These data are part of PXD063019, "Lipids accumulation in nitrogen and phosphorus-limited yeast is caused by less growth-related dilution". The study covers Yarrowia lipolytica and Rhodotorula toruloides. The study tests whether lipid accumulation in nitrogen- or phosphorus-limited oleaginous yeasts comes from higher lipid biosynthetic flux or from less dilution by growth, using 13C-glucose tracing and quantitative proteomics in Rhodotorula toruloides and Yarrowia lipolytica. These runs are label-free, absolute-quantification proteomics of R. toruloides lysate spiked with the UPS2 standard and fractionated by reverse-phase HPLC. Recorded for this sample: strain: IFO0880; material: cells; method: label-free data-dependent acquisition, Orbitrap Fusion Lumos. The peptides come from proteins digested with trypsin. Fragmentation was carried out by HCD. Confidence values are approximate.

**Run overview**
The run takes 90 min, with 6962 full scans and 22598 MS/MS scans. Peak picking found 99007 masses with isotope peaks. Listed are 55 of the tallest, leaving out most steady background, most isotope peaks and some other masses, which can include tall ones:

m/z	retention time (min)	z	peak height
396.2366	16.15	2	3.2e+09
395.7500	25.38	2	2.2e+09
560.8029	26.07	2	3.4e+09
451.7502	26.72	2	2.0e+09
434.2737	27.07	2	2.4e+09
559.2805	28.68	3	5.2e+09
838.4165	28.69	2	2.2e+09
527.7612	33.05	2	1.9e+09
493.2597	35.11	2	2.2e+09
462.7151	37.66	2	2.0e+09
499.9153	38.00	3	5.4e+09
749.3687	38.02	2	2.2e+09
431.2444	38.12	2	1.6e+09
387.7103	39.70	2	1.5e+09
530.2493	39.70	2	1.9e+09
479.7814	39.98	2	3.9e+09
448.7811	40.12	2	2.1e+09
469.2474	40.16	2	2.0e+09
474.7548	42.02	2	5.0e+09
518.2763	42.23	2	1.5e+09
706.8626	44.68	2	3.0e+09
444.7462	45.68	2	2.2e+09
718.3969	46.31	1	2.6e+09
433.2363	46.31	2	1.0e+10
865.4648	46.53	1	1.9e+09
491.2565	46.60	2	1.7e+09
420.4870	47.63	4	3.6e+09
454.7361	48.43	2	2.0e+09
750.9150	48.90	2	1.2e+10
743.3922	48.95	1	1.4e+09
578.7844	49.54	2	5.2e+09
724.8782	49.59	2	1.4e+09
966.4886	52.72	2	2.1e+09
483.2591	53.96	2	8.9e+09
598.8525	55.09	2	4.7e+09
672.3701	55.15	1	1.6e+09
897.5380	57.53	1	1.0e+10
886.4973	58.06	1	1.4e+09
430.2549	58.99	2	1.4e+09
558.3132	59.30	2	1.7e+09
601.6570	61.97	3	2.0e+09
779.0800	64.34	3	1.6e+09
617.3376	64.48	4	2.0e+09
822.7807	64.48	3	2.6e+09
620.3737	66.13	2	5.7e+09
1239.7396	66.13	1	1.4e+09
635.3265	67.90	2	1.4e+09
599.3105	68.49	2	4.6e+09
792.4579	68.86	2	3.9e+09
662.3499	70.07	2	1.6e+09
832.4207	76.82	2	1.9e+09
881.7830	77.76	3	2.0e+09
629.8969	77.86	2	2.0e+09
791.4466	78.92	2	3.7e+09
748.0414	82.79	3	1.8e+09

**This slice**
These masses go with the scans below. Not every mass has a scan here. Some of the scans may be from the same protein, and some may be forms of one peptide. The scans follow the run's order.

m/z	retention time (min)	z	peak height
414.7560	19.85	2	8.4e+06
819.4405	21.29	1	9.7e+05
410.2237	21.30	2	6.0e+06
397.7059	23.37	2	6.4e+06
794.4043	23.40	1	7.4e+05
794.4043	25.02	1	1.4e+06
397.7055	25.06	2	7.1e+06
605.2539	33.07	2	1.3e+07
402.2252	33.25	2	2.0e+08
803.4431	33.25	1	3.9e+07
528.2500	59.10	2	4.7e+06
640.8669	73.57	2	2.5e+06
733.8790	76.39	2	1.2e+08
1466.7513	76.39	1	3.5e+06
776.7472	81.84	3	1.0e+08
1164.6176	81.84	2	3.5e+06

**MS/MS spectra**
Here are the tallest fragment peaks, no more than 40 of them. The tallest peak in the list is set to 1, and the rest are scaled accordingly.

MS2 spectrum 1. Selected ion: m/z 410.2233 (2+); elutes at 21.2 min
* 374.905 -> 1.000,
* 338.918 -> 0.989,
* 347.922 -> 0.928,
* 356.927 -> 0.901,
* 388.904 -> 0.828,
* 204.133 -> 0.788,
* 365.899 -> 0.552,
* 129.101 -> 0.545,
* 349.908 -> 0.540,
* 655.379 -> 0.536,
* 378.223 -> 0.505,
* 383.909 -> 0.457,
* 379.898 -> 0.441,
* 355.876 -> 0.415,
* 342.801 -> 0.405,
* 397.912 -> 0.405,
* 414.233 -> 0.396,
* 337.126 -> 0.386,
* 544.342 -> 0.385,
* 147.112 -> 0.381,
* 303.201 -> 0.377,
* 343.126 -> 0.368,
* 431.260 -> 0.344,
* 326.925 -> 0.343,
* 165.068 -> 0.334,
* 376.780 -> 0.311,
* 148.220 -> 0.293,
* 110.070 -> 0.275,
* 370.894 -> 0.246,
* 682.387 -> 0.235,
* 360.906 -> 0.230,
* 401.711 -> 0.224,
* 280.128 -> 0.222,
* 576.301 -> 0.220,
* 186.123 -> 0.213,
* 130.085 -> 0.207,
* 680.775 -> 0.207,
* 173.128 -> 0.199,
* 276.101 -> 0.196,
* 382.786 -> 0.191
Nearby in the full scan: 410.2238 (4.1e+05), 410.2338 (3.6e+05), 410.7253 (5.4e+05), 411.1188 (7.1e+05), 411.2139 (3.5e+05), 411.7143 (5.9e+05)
Peptide: M(+15.99)QLQVGK - 0.99
Source protein: Mitochondrial carrier (AAT19DRAFT_10635, A0A2S9ZZB0)
Assigned peaks:
* 374.905 -> 1.000 "?",
* 338.918 -> 0.989 "?",
* 347.922 -> 0.928 "?",
* 356.927 -> 0.901 "?",
* 388.904 -> 0.828 "?",
* 204.133 -> 0.788 "y2",
* 365.899 -> 0.552 "?",
* 129.101 -> 0.545 "y1-H2O",
* 349.908 -> 0.540 "?",
* 655.379 -> 0.536 "y6-NH3",
* 378.223 -> 0.505 "prec-CH4SO++",
* 383.909 -> 0.457 "?",
* 379.898 -> 0.441 "?",
* 355.876 -> 0.415 "?",
* 342.801 -> 0.405 "?",
* 397.912 -> 0.405 "?",
* 414.233 -> 0.396 "y4-NH3",
* 337.126 -> 0.386 "?",
* 544.342 -> 0.385 "y5",
* 147.112 -> 0.381 "y1",
* 303.201 -> 0.377 "y3",
* 343.126 -> 0.368 "?",
* 431.260 -> 0.344 "y4",
* 326.925 -> 0.343 "?",
* 165.068 -> 0.334 "?",
* 376.780 -> 0.311 "?",
* 148.220 -> 0.293 "?",
* 110.070 -> 0.275 "?",
* 370.894 -> 0.246 "?",
* 682.387 -> 0.235 "?",
* 360.906 -> 0.230 "?",
* 401.711 -> 0.224 "prec-NH3++",
* 280.128 -> 0.222 "?",
* 576.301 -> 0.220 "?",
* 186.123 -> 0.213 "y2-H2O",
* 130.085 -> 0.207 "y1-NH3",
* 680.775 -> 0.207 "?",
* 173.128 -> 0.199 "?",
* 276.101 -> 0.196 "b2",
* 382.786 -> 0.191 "?"

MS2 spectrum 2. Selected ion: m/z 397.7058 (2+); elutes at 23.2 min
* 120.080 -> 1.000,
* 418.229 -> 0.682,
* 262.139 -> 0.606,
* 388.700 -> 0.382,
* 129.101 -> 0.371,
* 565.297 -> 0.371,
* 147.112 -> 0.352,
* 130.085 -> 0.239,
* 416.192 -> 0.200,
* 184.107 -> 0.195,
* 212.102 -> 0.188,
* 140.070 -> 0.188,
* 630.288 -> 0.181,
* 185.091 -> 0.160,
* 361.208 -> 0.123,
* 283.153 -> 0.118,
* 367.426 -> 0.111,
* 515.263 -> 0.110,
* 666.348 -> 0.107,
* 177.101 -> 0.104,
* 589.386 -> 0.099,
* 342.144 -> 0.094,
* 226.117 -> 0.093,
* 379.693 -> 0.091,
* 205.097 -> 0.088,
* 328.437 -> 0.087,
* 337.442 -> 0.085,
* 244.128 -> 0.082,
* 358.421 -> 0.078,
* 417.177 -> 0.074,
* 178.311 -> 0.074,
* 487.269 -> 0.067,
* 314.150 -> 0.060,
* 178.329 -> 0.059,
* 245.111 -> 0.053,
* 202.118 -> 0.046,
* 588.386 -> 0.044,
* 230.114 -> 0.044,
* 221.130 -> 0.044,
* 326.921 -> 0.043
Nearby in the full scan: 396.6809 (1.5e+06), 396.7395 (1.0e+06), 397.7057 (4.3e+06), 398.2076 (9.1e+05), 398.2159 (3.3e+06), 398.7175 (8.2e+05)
Peptide: QTFGVDK - 0.98
Source protein: Mitochondrial carrier (AAT19DRAFT_10635, A0A2S9ZZB0)
Assigned peaks:
* 120.080 -> 1.000 "immonium F",
* 418.229 -> 0.682 "y4",
* 262.139 -> 0.606 "y2",
* 388.700 -> 0.382 "prec-H2O++",
* 129.101 -> 0.371 "y1-H2O",
* 565.297 -> 0.371 "y5",
* 147.112 -> 0.352 "y1",
* 130.085 -> 0.239 "y1-NH3",
* 416.192 -> 0.200 "b4-H2O",
* 184.107 -> 0.195 "?",
* 212.102 -> 0.188 "b2-H2O",
* 140.070 -> 0.188 "?",
* 630.288 -> 0.181 "b6-H2O",
* 185.091 -> 0.160 "?",
* 361.208 -> 0.123 "y3",
* 283.153 -> 0.118 "y5++",
* 367.426 -> 0.111 "?",
* 515.263 -> 0.110 "b5-H2O",
* 666.348 -> 0.107 "y6",
* 177.101 -> 0.104 "internal FG-CO",
* 589.386 -> 0.099 "?",
* 342.144 -> 0.094 "?",
* 226.117 -> 0.093 "?",
* 379.693 -> 0.091 "?",
* 205.097 -> 0.088 "internal FG",
* 328.437 -> 0.087 "?",
* 337.442 -> 0.085 "?",
* 244.128 -> 0.082 "y2-H2O",
* 358.421 -> 0.078 "?",
* 417.177 -> 0.074 "b4-NH3",
* 178.311 -> 0.074 "?",
* 487.269 -> 0.067 "?",
* 314.150 -> 0.060 "?",
* 178.329 -> 0.059 "?",
* 245.111 -> 0.053 "y2-NH3",
* 202.118 -> 0.046 "a2",
* 588.386 -> 0.044 "?",
* 230.114 -> 0.044 "b2",
* 221.130 -> 0.044 "?",
* 326.921 -> 0.043 "?"

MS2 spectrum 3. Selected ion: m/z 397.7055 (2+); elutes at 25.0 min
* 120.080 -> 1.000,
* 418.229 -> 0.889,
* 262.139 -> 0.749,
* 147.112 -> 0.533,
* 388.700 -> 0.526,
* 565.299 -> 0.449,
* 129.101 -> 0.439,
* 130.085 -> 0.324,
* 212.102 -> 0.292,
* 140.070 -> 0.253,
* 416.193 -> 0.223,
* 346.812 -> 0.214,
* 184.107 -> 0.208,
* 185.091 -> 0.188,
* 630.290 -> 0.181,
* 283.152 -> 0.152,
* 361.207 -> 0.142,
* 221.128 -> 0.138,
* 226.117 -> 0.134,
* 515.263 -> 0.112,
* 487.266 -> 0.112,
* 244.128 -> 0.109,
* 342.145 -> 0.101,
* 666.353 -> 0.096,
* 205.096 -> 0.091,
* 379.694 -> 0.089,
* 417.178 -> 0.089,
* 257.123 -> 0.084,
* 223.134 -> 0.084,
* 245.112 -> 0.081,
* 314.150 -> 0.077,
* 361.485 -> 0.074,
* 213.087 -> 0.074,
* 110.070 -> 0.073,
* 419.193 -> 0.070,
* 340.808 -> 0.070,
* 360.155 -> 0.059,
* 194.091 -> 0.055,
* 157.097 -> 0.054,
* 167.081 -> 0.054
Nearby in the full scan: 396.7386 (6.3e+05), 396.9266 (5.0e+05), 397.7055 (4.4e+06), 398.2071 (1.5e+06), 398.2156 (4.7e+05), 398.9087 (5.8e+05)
The same precursor as scan 2, but 2 min later. Shared peaks include scan 2's y1, y2, y3, y4, y5, y5++ and y6.
Peptide: QTFGVDK - 0.99
Source protein: Mitochondrial carrier (AAT19DRAFT_10635, A0A2S9ZZB0)
Assigned peaks:
* 120.080 -> 1.000 "immonium F",
* 418.229 -> 0.889 "y4",
* 262.139 -> 0.749 "y2",
* 147.112 -> 0.533 "y1",
* 388.700 -> 0.526 "prec-H2O++",
* 565.299 -> 0.449 "y5",
* 129.101 -> 0.439 "y1-H2O",
* 130.085 -> 0.324 "y1-NH3",
* 212.102 -> 0.292 "b2-H2O",
* 140.070 -> 0.253 "?",
* 416.193 -> 0.223 "b4-H2O",
* 346.812 -> 0.214 "?",
* 184.107 -> 0.208 "?",
* 185.091 -> 0.188 "?",
* 630.290 -> 0.181 "b6-H2O",
* 283.152 -> 0.152 "y5++",
* 361.207 -> 0.142 "y3",
* 221.128 -> 0.138 "?",
* 226.117 -> 0.134 "?",
* 515.263 -> 0.112 "b5-H2O",
* 487.266 -> 0.112 "?",
* 244.128 -> 0.109 "y2-H2O",
* 342.145 -> 0.101 "?",
* 666.353 -> 0.096 "y6",
* 205.096 -> 0.091 "internal FG",
* 379.694 -> 0.089 "?",
* 417.178 -> 0.089 "b4-NH3",
* 257.123 -> 0.084 "?",
* 223.134 -> 0.084 "?",
* 245.112 -> 0.081 "y2-NH3",
* 314.150 -> 0.077 "?",
* 361.485 -> 0.074 "?",
* 213.087 -> 0.074 "b2-NH3",
* 110.070 -> 0.073 "?",
* 419.193 -> 0.070 "internal FGVD",
* 340.808 -> 0.070 "?",
* 360.155 -> 0.059 "b3-NH3",
* 194.091 -> 0.055 "?",
* 157.097 -> 0.054 "internal GV",
* 167.081 -> 0.054 "?"

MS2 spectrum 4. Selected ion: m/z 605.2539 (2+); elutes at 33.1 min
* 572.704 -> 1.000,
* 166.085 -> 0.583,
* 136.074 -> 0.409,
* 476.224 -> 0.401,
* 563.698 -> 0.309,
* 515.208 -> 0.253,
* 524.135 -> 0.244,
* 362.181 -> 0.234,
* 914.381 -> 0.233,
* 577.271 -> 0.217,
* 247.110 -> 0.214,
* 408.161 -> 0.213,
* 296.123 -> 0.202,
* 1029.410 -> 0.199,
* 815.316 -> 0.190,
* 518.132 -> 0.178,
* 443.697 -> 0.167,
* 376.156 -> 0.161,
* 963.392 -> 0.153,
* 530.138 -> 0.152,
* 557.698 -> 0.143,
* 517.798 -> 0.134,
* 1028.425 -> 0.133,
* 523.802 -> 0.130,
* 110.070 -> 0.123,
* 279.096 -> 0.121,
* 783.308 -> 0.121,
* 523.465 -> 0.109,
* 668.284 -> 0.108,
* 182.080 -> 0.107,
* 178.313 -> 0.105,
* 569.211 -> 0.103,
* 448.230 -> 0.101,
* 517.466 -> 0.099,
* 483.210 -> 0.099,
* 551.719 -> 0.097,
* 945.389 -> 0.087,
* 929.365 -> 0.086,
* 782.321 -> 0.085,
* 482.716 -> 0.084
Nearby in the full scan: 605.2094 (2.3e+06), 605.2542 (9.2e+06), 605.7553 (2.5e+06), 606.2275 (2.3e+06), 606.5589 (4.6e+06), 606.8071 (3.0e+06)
Peptide: VM(+15.99)EMGHNVNY - 0.99
Source protein: BY PROTMAP: gi|647394773|emb|CDR36007.1| RHTO0S01e12134g1_1 [Rhodosporidium toruloides] (FGENESH: predicted gene_2.362, A0A0K3C9M3)
Assigned peaks:
* 572.704 -> 1.000 "?",
* 166.085 -> 0.583 "?",
* 136.074 -> 0.409 "immonium Y",
* 476.224 -> 0.401 "?",
* 563.698 -> 0.309 "?",
* 515.208 -> 0.253 "?",
* 524.135 -> 0.244 "?",
* 362.181 -> 0.234 "?",
* 914.381 -> 0.233 "b8",
* 577.271 -> 0.217 "?",
* 247.110 -> 0.214 "b2",
* 408.161 -> 0.213 "b7++",
* 296.123 -> 0.202 "y2",
* 1029.410 -> 0.199 "?",
* 815.316 -> 0.190 "b7",
* 518.132 -> 0.178 "?",
* 443.697 -> 0.167 "?",
* 376.156 -> 0.161 "b3",
* 963.392 -> 0.153 "y8",
* 530.138 -> 0.152 "?",
* 557.698 -> 0.143 "?",
* 517.798 -> 0.134 "?",
* 1028.425 -> 0.133 "b9",
* 523.802 -> 0.130 "?",
* 110.070 -> 0.123 "immonium H",
* 279.096 -> 0.121 "y2-NH3",
* 783.308 -> 0.121 "?",
* 523.465 -> 0.109 "?",
* 668.284 -> 0.108 "?",
* 182.080 -> 0.107 "y1",
* 178.313 -> 0.105 "?",
* 569.211 -> 0.103 "?",
* 448.230 -> 0.101 "?",
* 517.466 -> 0.099 "?",
* 483.210 -> 0.099 "?",
* 551.719 -> 0.097 "?",
* 945.389 -> 0.087 "y8-H2O",
* 929.365 -> 0.086 "?",
* 782.321 -> 0.085 "?",
* 482.716 -> 0.084 "?"

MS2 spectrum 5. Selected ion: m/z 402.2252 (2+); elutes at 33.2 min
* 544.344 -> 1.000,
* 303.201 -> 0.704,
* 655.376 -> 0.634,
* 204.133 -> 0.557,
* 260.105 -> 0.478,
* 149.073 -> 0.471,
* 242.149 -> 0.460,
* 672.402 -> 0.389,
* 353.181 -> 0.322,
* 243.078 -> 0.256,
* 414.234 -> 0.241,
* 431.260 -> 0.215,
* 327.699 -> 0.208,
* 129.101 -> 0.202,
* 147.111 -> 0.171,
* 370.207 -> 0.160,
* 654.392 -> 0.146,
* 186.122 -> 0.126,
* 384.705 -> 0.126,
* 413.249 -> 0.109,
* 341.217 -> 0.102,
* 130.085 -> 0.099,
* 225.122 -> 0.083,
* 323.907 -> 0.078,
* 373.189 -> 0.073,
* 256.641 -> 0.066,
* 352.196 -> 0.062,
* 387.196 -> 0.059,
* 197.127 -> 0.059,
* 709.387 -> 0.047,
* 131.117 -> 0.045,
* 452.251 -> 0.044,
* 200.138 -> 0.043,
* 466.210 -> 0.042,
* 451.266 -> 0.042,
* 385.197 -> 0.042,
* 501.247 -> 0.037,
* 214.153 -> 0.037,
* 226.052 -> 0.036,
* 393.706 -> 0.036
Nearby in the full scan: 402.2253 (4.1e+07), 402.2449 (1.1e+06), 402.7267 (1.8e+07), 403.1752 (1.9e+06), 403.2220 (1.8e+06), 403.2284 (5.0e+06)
Compared with scan 1, this peptide measures about 16.00 Da lighter. Recurring here: scan 1's y1, y2, y3, y4 and y5. Shifted by that mass: scan 1's b2 to 260.11.
Peptide: MQLQVGK - 0.99
Source protein: Mitochondrial carrier (AAT19DRAFT_10635, A0A2S9ZZB0)
Assigned peaks:
* 544.344 -> 1.000 "y5",
* 303.201 -> 0.704 "y3",
* 655.376 -> 0.634 "y6-NH3",
* 204.133 -> 0.557 "y2",
* 260.105 -> 0.478 "b2",
* 149.073 -> 0.471 "?",
* 242.149 -> 0.460 "internal QL",
* 672.402 -> 0.389 "y6",
* 353.181 -> 0.322 "?",
* 243.078 -> 0.256 "b2-NH3",
* 414.234 -> 0.241 "y4-NH3",
* 431.260 -> 0.215 "y4",
* 327.699 -> 0.208 "?",
* 129.101 -> 0.202 "y1-H2O",
* 147.111 -> 0.171 "y1",
* 370.207 -> 0.160 "internal QLQ",
* 654.392 -> 0.146 "?",
* 186.122 -> 0.126 "y2-H2O",
* 384.705 -> 0.126 "?",
* 413.249 -> 0.109 "y4-H2O",
* 341.217 -> 0.102 "internal LQV",
* 130.085 -> 0.099 "y1-NH3",
* 225.122 -> 0.083 "?",
* 323.907 -> 0.078 "?",
* 373.189 -> 0.073 "b3",
* 256.641 -> 0.066 "?",
* 352.196 -> 0.062 "?",
* 387.196 -> 0.059 "?",
* 197.127 -> 0.059 "?",
* 709.387 -> 0.047 "?",
* 131.117 -> 0.045 "?",
* 452.251 -> 0.044 "?",
* 200.138 -> 0.043 "?",
* 466.210 -> 0.042 "?",
* 451.266 -> 0.042 "?",
* 385.197 -> 0.042 "?",
* 501.247 -> 0.037 "b4",
* 214.153 -> 0.037 "internal QL-CO",
* 226.052 -> 0.036 "?",
* 393.706 -> 0.036 "?"

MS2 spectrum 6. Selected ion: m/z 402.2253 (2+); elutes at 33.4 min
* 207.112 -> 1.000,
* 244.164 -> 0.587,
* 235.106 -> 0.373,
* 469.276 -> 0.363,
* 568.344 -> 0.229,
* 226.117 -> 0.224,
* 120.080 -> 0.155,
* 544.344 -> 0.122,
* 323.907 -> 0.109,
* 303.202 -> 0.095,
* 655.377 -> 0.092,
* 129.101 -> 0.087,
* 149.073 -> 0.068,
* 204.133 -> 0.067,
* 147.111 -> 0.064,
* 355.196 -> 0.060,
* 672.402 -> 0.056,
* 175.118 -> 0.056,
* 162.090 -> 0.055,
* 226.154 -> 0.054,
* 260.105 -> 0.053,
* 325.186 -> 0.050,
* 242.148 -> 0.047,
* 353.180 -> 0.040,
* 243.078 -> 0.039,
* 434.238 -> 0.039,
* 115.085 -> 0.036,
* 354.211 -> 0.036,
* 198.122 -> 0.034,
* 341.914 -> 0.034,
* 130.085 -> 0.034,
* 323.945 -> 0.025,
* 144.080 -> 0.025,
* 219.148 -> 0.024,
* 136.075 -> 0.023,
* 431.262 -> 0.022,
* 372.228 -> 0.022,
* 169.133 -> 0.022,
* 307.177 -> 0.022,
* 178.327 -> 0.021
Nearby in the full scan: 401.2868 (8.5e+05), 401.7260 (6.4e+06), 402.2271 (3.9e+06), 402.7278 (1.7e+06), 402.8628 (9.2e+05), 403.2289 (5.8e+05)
Same precursor as scan 5 and at about the same time. The peaks in common include that scan's b2, y1, y2, y3, y4, y5 and y6.
Peptide: MQLQVGK - 0.90
Source protein: Mitochondrial carrier (AAT19DRAFT_10635, A0A2S9ZZB0)
Assigned peaks:
* 207.112 -> 1.000 "?",
* 244.164 -> 0.587 "?",
* 235.106 -> 0.373 "?",
* 469.276 -> 0.363 "?",
* 568.344 -> 0.229 "?",
* 226.117 -> 0.224 "?",
* 120.080 -> 0.155 "?",
* 544.344 -> 0.122 "y5",
* 323.907 -> 0.109 "?",
* 303.202 -> 0.095 "y3",
* 655.377 -> 0.092 "y6-NH3",
* 129.101 -> 0.087 "y1-H2O",
* 149.073 -> 0.068 "?",
* 204.133 -> 0.067 "y2",
* 147.111 -> 0.064 "y1",
* 355.196 -> 0.060 "?",
* 672.402 -> 0.056 "y6",
* 175.118 -> 0.056 "?",
* 162.090 -> 0.055 "?",
* 226.154 -> 0.054 "?",
* 260.105 -> 0.053 "b2",
* 325.186 -> 0.050 "?",
* 242.148 -> 0.047 "?",
* 353.180 -> 0.040 "?",
* 243.078 -> 0.039 "b2-NH3",
* 434.238 -> 0.039 "?",
* 115.085 -> 0.036 "?",
* 354.211 -> 0.036 "?",
* 198.122 -> 0.034 "?",
* 341.914 -> 0.034 "?",
* 130.085 -> 0.034 "y1-NH3",
* 323.945 -> 0.025 "?",
* 144.080 -> 0.025 "?",
* 219.148 -> 0.024 "?",
* 136.075 -> 0.023 "?",
* 431.262 -> 0.022 "y4",
* 372.228 -> 0.022 "?",
* 169.133 -> 0.022 "?",
* 307.177 -> 0.022 "?",
* 178.327 -> 0.021 "?"

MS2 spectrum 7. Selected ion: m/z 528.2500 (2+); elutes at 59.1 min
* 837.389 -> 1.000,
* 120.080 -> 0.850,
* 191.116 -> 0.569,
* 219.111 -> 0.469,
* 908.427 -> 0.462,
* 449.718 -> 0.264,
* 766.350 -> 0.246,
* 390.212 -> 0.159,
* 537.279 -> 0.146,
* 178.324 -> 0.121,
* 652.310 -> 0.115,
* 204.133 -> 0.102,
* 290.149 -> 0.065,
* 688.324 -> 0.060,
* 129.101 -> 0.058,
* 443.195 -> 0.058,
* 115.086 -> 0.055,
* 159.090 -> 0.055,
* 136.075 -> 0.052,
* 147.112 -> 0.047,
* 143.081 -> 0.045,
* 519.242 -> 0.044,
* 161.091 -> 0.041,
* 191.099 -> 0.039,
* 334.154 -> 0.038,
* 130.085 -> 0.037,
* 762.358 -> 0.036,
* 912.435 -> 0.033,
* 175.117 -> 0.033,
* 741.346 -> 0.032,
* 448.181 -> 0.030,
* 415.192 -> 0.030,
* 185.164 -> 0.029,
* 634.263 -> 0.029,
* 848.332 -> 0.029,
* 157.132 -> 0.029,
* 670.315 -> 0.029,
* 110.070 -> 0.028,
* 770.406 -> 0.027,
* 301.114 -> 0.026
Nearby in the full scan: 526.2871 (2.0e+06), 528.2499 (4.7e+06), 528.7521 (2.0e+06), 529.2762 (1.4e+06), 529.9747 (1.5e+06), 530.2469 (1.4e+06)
Peptide: FAANDFWGK - 0.99
Source protein: Mitochondrial carrier (AAT19DRAFT_10635, A0A2S9ZZB0)
Assigned peaks:
* 837.389 -> 1.000 "y7",
* 120.080 -> 0.850 "immonium F",
* 191.116 -> 0.569 "a2",
* 219.111 -> 0.469 "b2",
* 908.427 -> 0.462 "y8",
* 449.718 -> 0.264 "?",
* 766.350 -> 0.246 "y6",
* 390.212 -> 0.159 "y3",
* 537.279 -> 0.146 "y4",
* 178.324 -> 0.121 "?",
* 652.310 -> 0.115 "y5",
* 204.133 -> 0.102 "y2",
* 290.149 -> 0.065 "b3",
* 688.324 -> 0.060 "?",
* 129.101 -> 0.058 "y1-H2O",
* 443.195 -> 0.058 "?",
* 115.086 -> 0.055 "internal AA-CO",
* 159.090 -> 0.055 "immonium W",
* 136.075 -> 0.052 "?",
* 147.112 -> 0.047 "y1",
* 143.081 -> 0.045 "internal AA",
* 519.242 -> 0.044 "prec-H2O++",
* 161.091 -> 0.041 "?",
* 191.099 -> 0.039 "?",
* 334.154 -> 0.038 "internal FW",
* 130.085 -> 0.037 "y1-NH3",
* 762.358 -> 0.036 "?",
* 912.435 -> 0.033 "?",
* 175.117 -> 0.033 "?",
* 741.346 -> 0.032 "?",
* 448.181 -> 0.030 "internal ANDF",
* 415.192 -> 0.030 "?",
* 185.164 -> 0.029 "?",
* 634.263 -> 0.029 "?",
* 848.332 -> 0.029 "?",
* 157.132 -> 0.029 "?",
* 670.315 -> 0.029 "?",
* 110.070 -> 0.028 "?",
* 770.406 -> 0.027 "?",
* 301.114 -> 0.026 "internal AND"

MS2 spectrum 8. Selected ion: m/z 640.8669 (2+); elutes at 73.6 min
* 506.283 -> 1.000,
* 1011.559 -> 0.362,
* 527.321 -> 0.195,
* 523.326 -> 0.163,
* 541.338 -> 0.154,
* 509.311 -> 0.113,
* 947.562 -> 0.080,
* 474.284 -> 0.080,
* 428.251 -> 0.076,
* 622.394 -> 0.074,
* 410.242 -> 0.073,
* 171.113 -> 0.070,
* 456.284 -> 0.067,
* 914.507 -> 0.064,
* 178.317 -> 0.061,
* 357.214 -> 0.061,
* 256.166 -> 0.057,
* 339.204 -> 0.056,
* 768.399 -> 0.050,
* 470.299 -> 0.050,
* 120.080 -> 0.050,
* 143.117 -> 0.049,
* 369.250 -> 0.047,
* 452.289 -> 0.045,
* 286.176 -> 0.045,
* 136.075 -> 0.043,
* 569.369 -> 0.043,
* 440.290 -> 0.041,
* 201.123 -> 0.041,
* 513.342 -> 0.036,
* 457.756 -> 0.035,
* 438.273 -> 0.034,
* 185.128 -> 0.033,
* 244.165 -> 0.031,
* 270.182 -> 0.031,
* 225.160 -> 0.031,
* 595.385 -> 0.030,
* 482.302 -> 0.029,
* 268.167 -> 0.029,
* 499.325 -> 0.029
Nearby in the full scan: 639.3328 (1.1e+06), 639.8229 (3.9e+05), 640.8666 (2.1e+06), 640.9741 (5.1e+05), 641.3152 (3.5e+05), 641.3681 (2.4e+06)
Peptide: GLVPPLM(+15.99)LEAPK - 0.90
Source protein: Mitochondrial carrier (AAT19DRAFT_10635, A0A2S9ZZB0)
Assigned peaks:
* 506.283 -> 1.000 "y9++",
* 1011.559 -> 0.362 "y9",
* 527.321 -> 0.195 "?",
* 523.326 -> 0.163 "?",
* 541.338 -> 0.154 "?",
* 509.311 -> 0.113 "?",
* 947.562 -> 0.080 "y9-CH4SO",
* 474.284 -> 0.080 "y9-CH4SO++",
* 428.251 -> 0.076 "?",
* 622.394 -> 0.074 "?",
* 410.242 -> 0.073 "?",
* 171.113 -> 0.070 "b2",
* 456.284 -> 0.067 "?",
* 914.507 -> 0.064 "y8",
* 178.317 -> 0.061 "?",
* 357.214 -> 0.061 "?",
* 256.166 -> 0.057 "?",
* 339.204 -> 0.056 "?",
* 768.399 -> 0.050 "?",
* 470.299 -> 0.050 "?",
* 120.080 -> 0.050 "?",
* 143.117 -> 0.049 "a2",
* 369.250 -> 0.047 "?",
* 452.289 -> 0.045 "?",
* 286.176 -> 0.045 "?",
* 136.075 -> 0.043 "?",
* 569.369 -> 0.043 "?",
* 440.290 -> 0.041 "?",
* 201.123 -> 0.041 "?",
* 513.342 -> 0.036 "?",
* 457.756 -> 0.035 "y8++",
* 438.273 -> 0.034 "?",
* 185.128 -> 0.033 "?",
* 244.165 -> 0.031 "y2",
* 270.182 -> 0.031 "b3",
* 225.160 -> 0.031 "?",
* 595.385 -> 0.030 "?",
* 482.302 -> 0.029 "?",
* 268.167 -> 0.029 "?",
* 499.325 -> 0.029 "?"

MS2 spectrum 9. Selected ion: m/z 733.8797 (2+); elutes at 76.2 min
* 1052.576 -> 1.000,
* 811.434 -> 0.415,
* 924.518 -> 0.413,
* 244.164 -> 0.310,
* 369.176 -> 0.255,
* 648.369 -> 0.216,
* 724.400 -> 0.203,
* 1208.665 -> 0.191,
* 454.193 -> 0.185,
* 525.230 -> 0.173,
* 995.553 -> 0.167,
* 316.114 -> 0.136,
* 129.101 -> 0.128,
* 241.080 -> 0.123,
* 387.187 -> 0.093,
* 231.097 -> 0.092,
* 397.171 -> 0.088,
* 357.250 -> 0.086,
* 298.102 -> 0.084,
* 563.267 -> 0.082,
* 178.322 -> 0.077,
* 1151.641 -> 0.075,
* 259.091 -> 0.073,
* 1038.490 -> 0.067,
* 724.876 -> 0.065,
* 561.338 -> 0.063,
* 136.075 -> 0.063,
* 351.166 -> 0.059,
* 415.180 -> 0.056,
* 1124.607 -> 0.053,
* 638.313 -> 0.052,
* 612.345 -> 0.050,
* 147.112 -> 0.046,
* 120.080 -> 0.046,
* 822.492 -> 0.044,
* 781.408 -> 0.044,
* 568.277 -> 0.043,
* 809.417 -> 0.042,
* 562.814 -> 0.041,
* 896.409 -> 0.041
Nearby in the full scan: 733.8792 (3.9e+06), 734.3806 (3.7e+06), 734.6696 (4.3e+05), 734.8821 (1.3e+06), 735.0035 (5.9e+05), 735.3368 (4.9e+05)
Peptide: EEGVGALYSGFLPK - 0.99
Source protein: Mitochondrial carrier (AAT19DRAFT_10635, A0A2S9ZZB0)
Assigned peaks:
* 1052.576 -> 1.000 "y10",
* 811.434 -> 0.415 "y7",
* 924.518 -> 0.413 "y8",
* 244.164 -> 0.310 "y2",
* 369.176 -> 0.255 "?",
* 648.369 -> 0.216 "y6",
* 724.400 -> 0.203 "?",
* 1208.665 -> 0.191 "y12",
* 454.193 -> 0.185 "b5-H2O",
* 525.230 -> 0.173 "b6-H2O",
* 995.553 -> 0.167 "y9",
* 316.114 -> 0.136 "b3",
* 129.101 -> 0.128 "y1-H2O",
* 241.080 -> 0.123 "b2-H2O",
* 387.187 -> 0.093 "a4",
* 231.097 -> 0.092 "a2",
* 397.171 -> 0.088 "b4-H2O",
* 357.250 -> 0.086 "y3",
* 298.102 -> 0.084 "b3-H2O",
* 563.267 -> 0.082 "?",
* 178.322 -> 0.077 "?",
* 1151.641 -> 0.075 "y11",
* 259.091 -> 0.073 "b2",
* 1038.490 -> 0.067 "?",
* 724.876 -> 0.065 "prec-H2O++",
* 561.338 -> 0.063 "y5",
* 136.075 -> 0.063 "immonium Y",
* 351.166 -> 0.059 "?",
* 415.180 -> 0.056 "b4",
* 1124.607 -> 0.053 "?",
* 638.313 -> 0.052 "b7-H2O",
* 612.345 -> 0.050 "?",
* 147.112 -> 0.046 "y1",
* 120.080 -> 0.046 "immonium F",
* 822.492 -> 0.044 "?",
* 781.408 -> 0.044 "?",
* 568.277 -> 0.043 "?",
* 809.417 -> 0.042 "?",
* 562.814 -> 0.041 "?",
* 896.409 -> 0.041 "?"

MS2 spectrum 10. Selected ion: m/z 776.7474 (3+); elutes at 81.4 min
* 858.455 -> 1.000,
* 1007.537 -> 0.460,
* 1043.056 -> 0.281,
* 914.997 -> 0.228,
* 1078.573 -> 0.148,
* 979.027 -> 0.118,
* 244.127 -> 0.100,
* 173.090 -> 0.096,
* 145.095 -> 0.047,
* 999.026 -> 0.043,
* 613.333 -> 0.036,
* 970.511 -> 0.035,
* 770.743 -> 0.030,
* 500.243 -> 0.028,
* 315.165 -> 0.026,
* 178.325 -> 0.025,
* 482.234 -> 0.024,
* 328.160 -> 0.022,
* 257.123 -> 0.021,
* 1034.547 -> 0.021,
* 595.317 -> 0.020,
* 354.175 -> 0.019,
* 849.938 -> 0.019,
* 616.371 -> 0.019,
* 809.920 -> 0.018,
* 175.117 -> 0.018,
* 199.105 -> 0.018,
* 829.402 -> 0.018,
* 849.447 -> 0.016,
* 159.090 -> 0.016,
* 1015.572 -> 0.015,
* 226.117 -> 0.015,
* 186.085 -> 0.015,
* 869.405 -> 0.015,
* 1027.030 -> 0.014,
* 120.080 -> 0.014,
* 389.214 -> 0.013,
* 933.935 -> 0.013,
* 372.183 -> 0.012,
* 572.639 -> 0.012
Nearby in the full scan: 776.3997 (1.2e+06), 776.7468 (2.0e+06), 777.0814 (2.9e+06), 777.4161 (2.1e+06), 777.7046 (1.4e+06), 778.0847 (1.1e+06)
Peptide: TAAAGQIPGFAELVDRDTILNR - 0.90
Source protein: BY PROTMAP: gi|647394773|emb|CDR36007.1| RHTO0S01e12134g1_1 [Rhodosporidium toruloides] (FGENESH: predicted gene_2.362, A0A0K3C9M3)
Assigned peaks:
* 858.455 -> 1.000 "y15++",
* 1007.537 -> 0.460 "y18++",
* 1043.056 -> 0.281 "y19++",
* 914.997 -> 0.228 "y16++",
* 1078.573 -> 0.148 "y20++",
* 979.027 -> 0.118 "y17++",
* 244.127 -> 0.100 "b3",
* 173.090 -> 0.096 "b2",
* 145.095 -> 0.047 "a2",
* 999.026 -> 0.043 "y18-NH3++",
* 613.333 -> 0.036 "b7",
* 970.511 -> 0.035 "y17-NH3++",
* 770.743 -> 0.030 "prec-H2O+++",
* 500.243 -> 0.028 "b6",
* 315.165 -> 0.026 "b4",
* 178.325 -> 0.025 "?",
* 482.234 -> 0.024 "b6-H2O",
* 328.160 -> 0.022 "internal AAGQ",
* 257.123 -> 0.021 "internal AGQ",
* 1034.547 -> 0.021 "y19-NH3++",
* 595.317 -> 0.020 "b7-H2O",
* 354.175 -> 0.019 "b5-H2O",
* 849.938 -> 0.019 "y15-NH3++",
* 616.371 -> 0.019 "y5",
* 809.920 -> 0.018 "y14++",
* 175.117 -> 0.018 "y1",
* 199.105 -> 0.018 "?",
* 829.402 -> 0.018 "?",
* 849.447 -> 0.016 "y15-H2O++",
* 159.090 -> 0.016 "?",
* 1015.572 -> 0.015 "?",
* 226.117 -> 0.015 "b3-H2O",
* 186.085 -> 0.015 "internal GQ",
* 869.405 -> 0.015 "?",
* 1027.030 -> 0.014 "?",
* 120.080 -> 0.014 "immonium F",
* 389.214 -> 0.013 "?",
* 933.935 -> 0.013 "?",
* 372.183 -> 0.012 "b5",
* 572.639 -> 0.012 "?"

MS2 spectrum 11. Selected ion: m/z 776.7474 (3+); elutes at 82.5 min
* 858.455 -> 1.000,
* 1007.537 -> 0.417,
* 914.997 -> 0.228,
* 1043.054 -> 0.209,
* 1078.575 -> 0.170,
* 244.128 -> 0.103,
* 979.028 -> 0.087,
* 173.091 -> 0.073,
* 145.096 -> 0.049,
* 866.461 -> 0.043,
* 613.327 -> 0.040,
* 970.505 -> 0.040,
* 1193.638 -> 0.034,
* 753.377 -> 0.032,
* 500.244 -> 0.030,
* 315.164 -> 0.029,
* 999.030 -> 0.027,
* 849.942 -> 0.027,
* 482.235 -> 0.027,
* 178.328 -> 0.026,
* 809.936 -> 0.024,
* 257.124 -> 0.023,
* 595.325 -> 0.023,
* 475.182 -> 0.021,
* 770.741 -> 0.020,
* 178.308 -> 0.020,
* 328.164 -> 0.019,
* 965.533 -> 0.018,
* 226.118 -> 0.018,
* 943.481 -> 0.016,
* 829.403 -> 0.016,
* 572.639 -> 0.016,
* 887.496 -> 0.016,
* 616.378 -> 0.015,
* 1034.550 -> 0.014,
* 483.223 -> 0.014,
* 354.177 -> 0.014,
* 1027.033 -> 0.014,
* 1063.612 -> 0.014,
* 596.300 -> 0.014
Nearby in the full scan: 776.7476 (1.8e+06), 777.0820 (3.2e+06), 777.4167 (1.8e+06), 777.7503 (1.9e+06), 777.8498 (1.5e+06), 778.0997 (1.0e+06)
Same precursor as scan 10. The peaks in common include scan 10's y5, y14++, y15++, y16++, y17++, y18++, y19++ and y20++.
Peptide: TAAAGQIPGFAELVDRDTILNR - 0.90
Source protein: BY PROTMAP: gi|647394773|emb|CDR36007.1| RHTO0S01e12134g1_1 [Rhodosporidium toruloides] (FGENESH: predicted gene_2.362, A0A0K3C9M3)
Assigned peaks:
* 858.455 -> 1.000 "y15++",
* 1007.537 -> 0.417 "y18++",
* 914.997 -> 0.228 "y16++",
* 1043.054 -> 0.209 "y19++",
* 1078.575 -> 0.170 "y20++",
* 244.128 -> 0.103 "b3",
* 979.028 -> 0.087 "y17++",
* 173.091 -> 0.073 "b2",
* 145.096 -> 0.049 "a2",
* 866.461 -> 0.043 "?",
* 613.327 -> 0.040 "b7",
* 970.505 -> 0.040 "y17-NH3++",
* 1193.638 -> 0.034 "?",
* 753.377 -> 0.032 "?",
* 500.244 -> 0.030 "b6",
* 315.164 -> 0.029 "b4",
* 999.030 -> 0.027 "y18-NH3++",
* 849.942 -> 0.027 "y15-NH3++",
* 482.235 -> 0.027 "b6-H2O",
* 178.328 -> 0.026 "?",
* 809.936 -> 0.024 "y14++",
* 257.124 -> 0.023 "internal AGQ",
* 595.325 -> 0.023 "b7-H2O",
* 475.182 -> 0.021 "?",
* 770.741 -> 0.020 "prec-H2O+++",
* 178.308 -> 0.020 "?",
* 328.164 -> 0.019 "?",
* 965.533 -> 0.018 "?",
* 226.118 -> 0.018 "b3-H2O",
* 943.481 -> 0.016 "?",
* 829.403 -> 0.016 "?",
* 572.639 -> 0.016 "?",
* 887.496 -> 0.016 "y7",
* 616.378 -> 0.015 "y5",
* 1034.550 -> 0.014 "y19-NH3++",
* 483.223 -> 0.014 "b6-NH3",
* 354.177 -> 0.014 "b5-H2O",
* 1027.033 -> 0.014 "?",
* 1063.612 -> 0.014 "?",
* 596.300 -> 0.014 "b7-NH3"

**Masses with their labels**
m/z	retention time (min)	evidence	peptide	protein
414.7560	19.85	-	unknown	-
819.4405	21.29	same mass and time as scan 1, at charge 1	M(+15.99)QLQVGK	Mitochondrial carrier (A0A2S9ZZB0)
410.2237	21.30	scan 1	M(+15.99)QLQVGK	Mitochondrial carrier (A0A2S9ZZB0)
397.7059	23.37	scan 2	QTFGVDK	Mitochondrial carrier (A0A2S9ZZB0)
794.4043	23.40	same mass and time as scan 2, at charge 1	QTFGVDK	Mitochondrial carrier (A0A2S9ZZB0)
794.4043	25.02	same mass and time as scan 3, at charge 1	QTFGVDK	Mitochondrial carrier (A0A2S9ZZB0)
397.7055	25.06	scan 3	QTFGVDK	Mitochondrial carrier (A0A2S9ZZB0)
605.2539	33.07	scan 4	VM(+15.99)EMGHNVNY	BY PROTMAP: gi|647394773|emb|CDR36007.1| RHTO0S01e12134g1_1 [Rhodosporidium toruloides] (A0A0K3C9M3)
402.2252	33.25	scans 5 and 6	MQLQVGK	Mitochondrial carrier (A0A2S9ZZB0)
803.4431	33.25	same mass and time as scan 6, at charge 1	MQLQVGK	Mitochondrial carrier (A0A2S9ZZB0)
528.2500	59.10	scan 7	FAANDFWGK	Mitochondrial carrier (A0A2S9ZZB0)
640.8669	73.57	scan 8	GLVPPLM(+15.99)LEAPK	Mitochondrial carrier (A0A2S9ZZB0)
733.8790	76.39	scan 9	EEGVGALYSGFLPK	Mitochondrial carrier (A0A2S9ZZB0)
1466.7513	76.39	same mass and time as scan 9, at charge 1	EEGVGALYSGFLPK	Mitochondrial carrier (A0A2S9ZZB0)
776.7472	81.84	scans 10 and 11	TAAAGQIPGFAELVDRDTILNR	BY PROTMAP: gi|647394773|emb|CDR36007.1| RHTO0S01e12134g1_1 [Rhodosporidium toruloides] (A0A0K3C9M3)
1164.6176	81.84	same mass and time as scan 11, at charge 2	TAAAGQIPGFAELVDRDTILNR	BY PROTMAP: gi|647394773|emb|CDR36007.1| RHTO0S01e12134g1_1 [Rhodosporidium toruloides] (A0A0K3C9M3)

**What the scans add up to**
- Scans 1, 2, 3, 5, 6, 7, 8 and 9: 5 peptides of Mitochondrial carrier (AAT19DRAFT_10635, A0A2S9ZZB0). These scans cover residues 39-45, 75-86, 91-99, 103-109 and 259-272 of its 303 residues.
- Scans 4, 10 and 11: 2 peptides of BY PROTMAP: gi|647394773|emb|CDR36007.1| RHTO0S01e12134g1_1 [Rhodosporidium toruloides] (FGENESH: predicted gene_2.362, A0A0K3C9M3). These scans cover residues 300-321 and 482-491 of its 607 residues.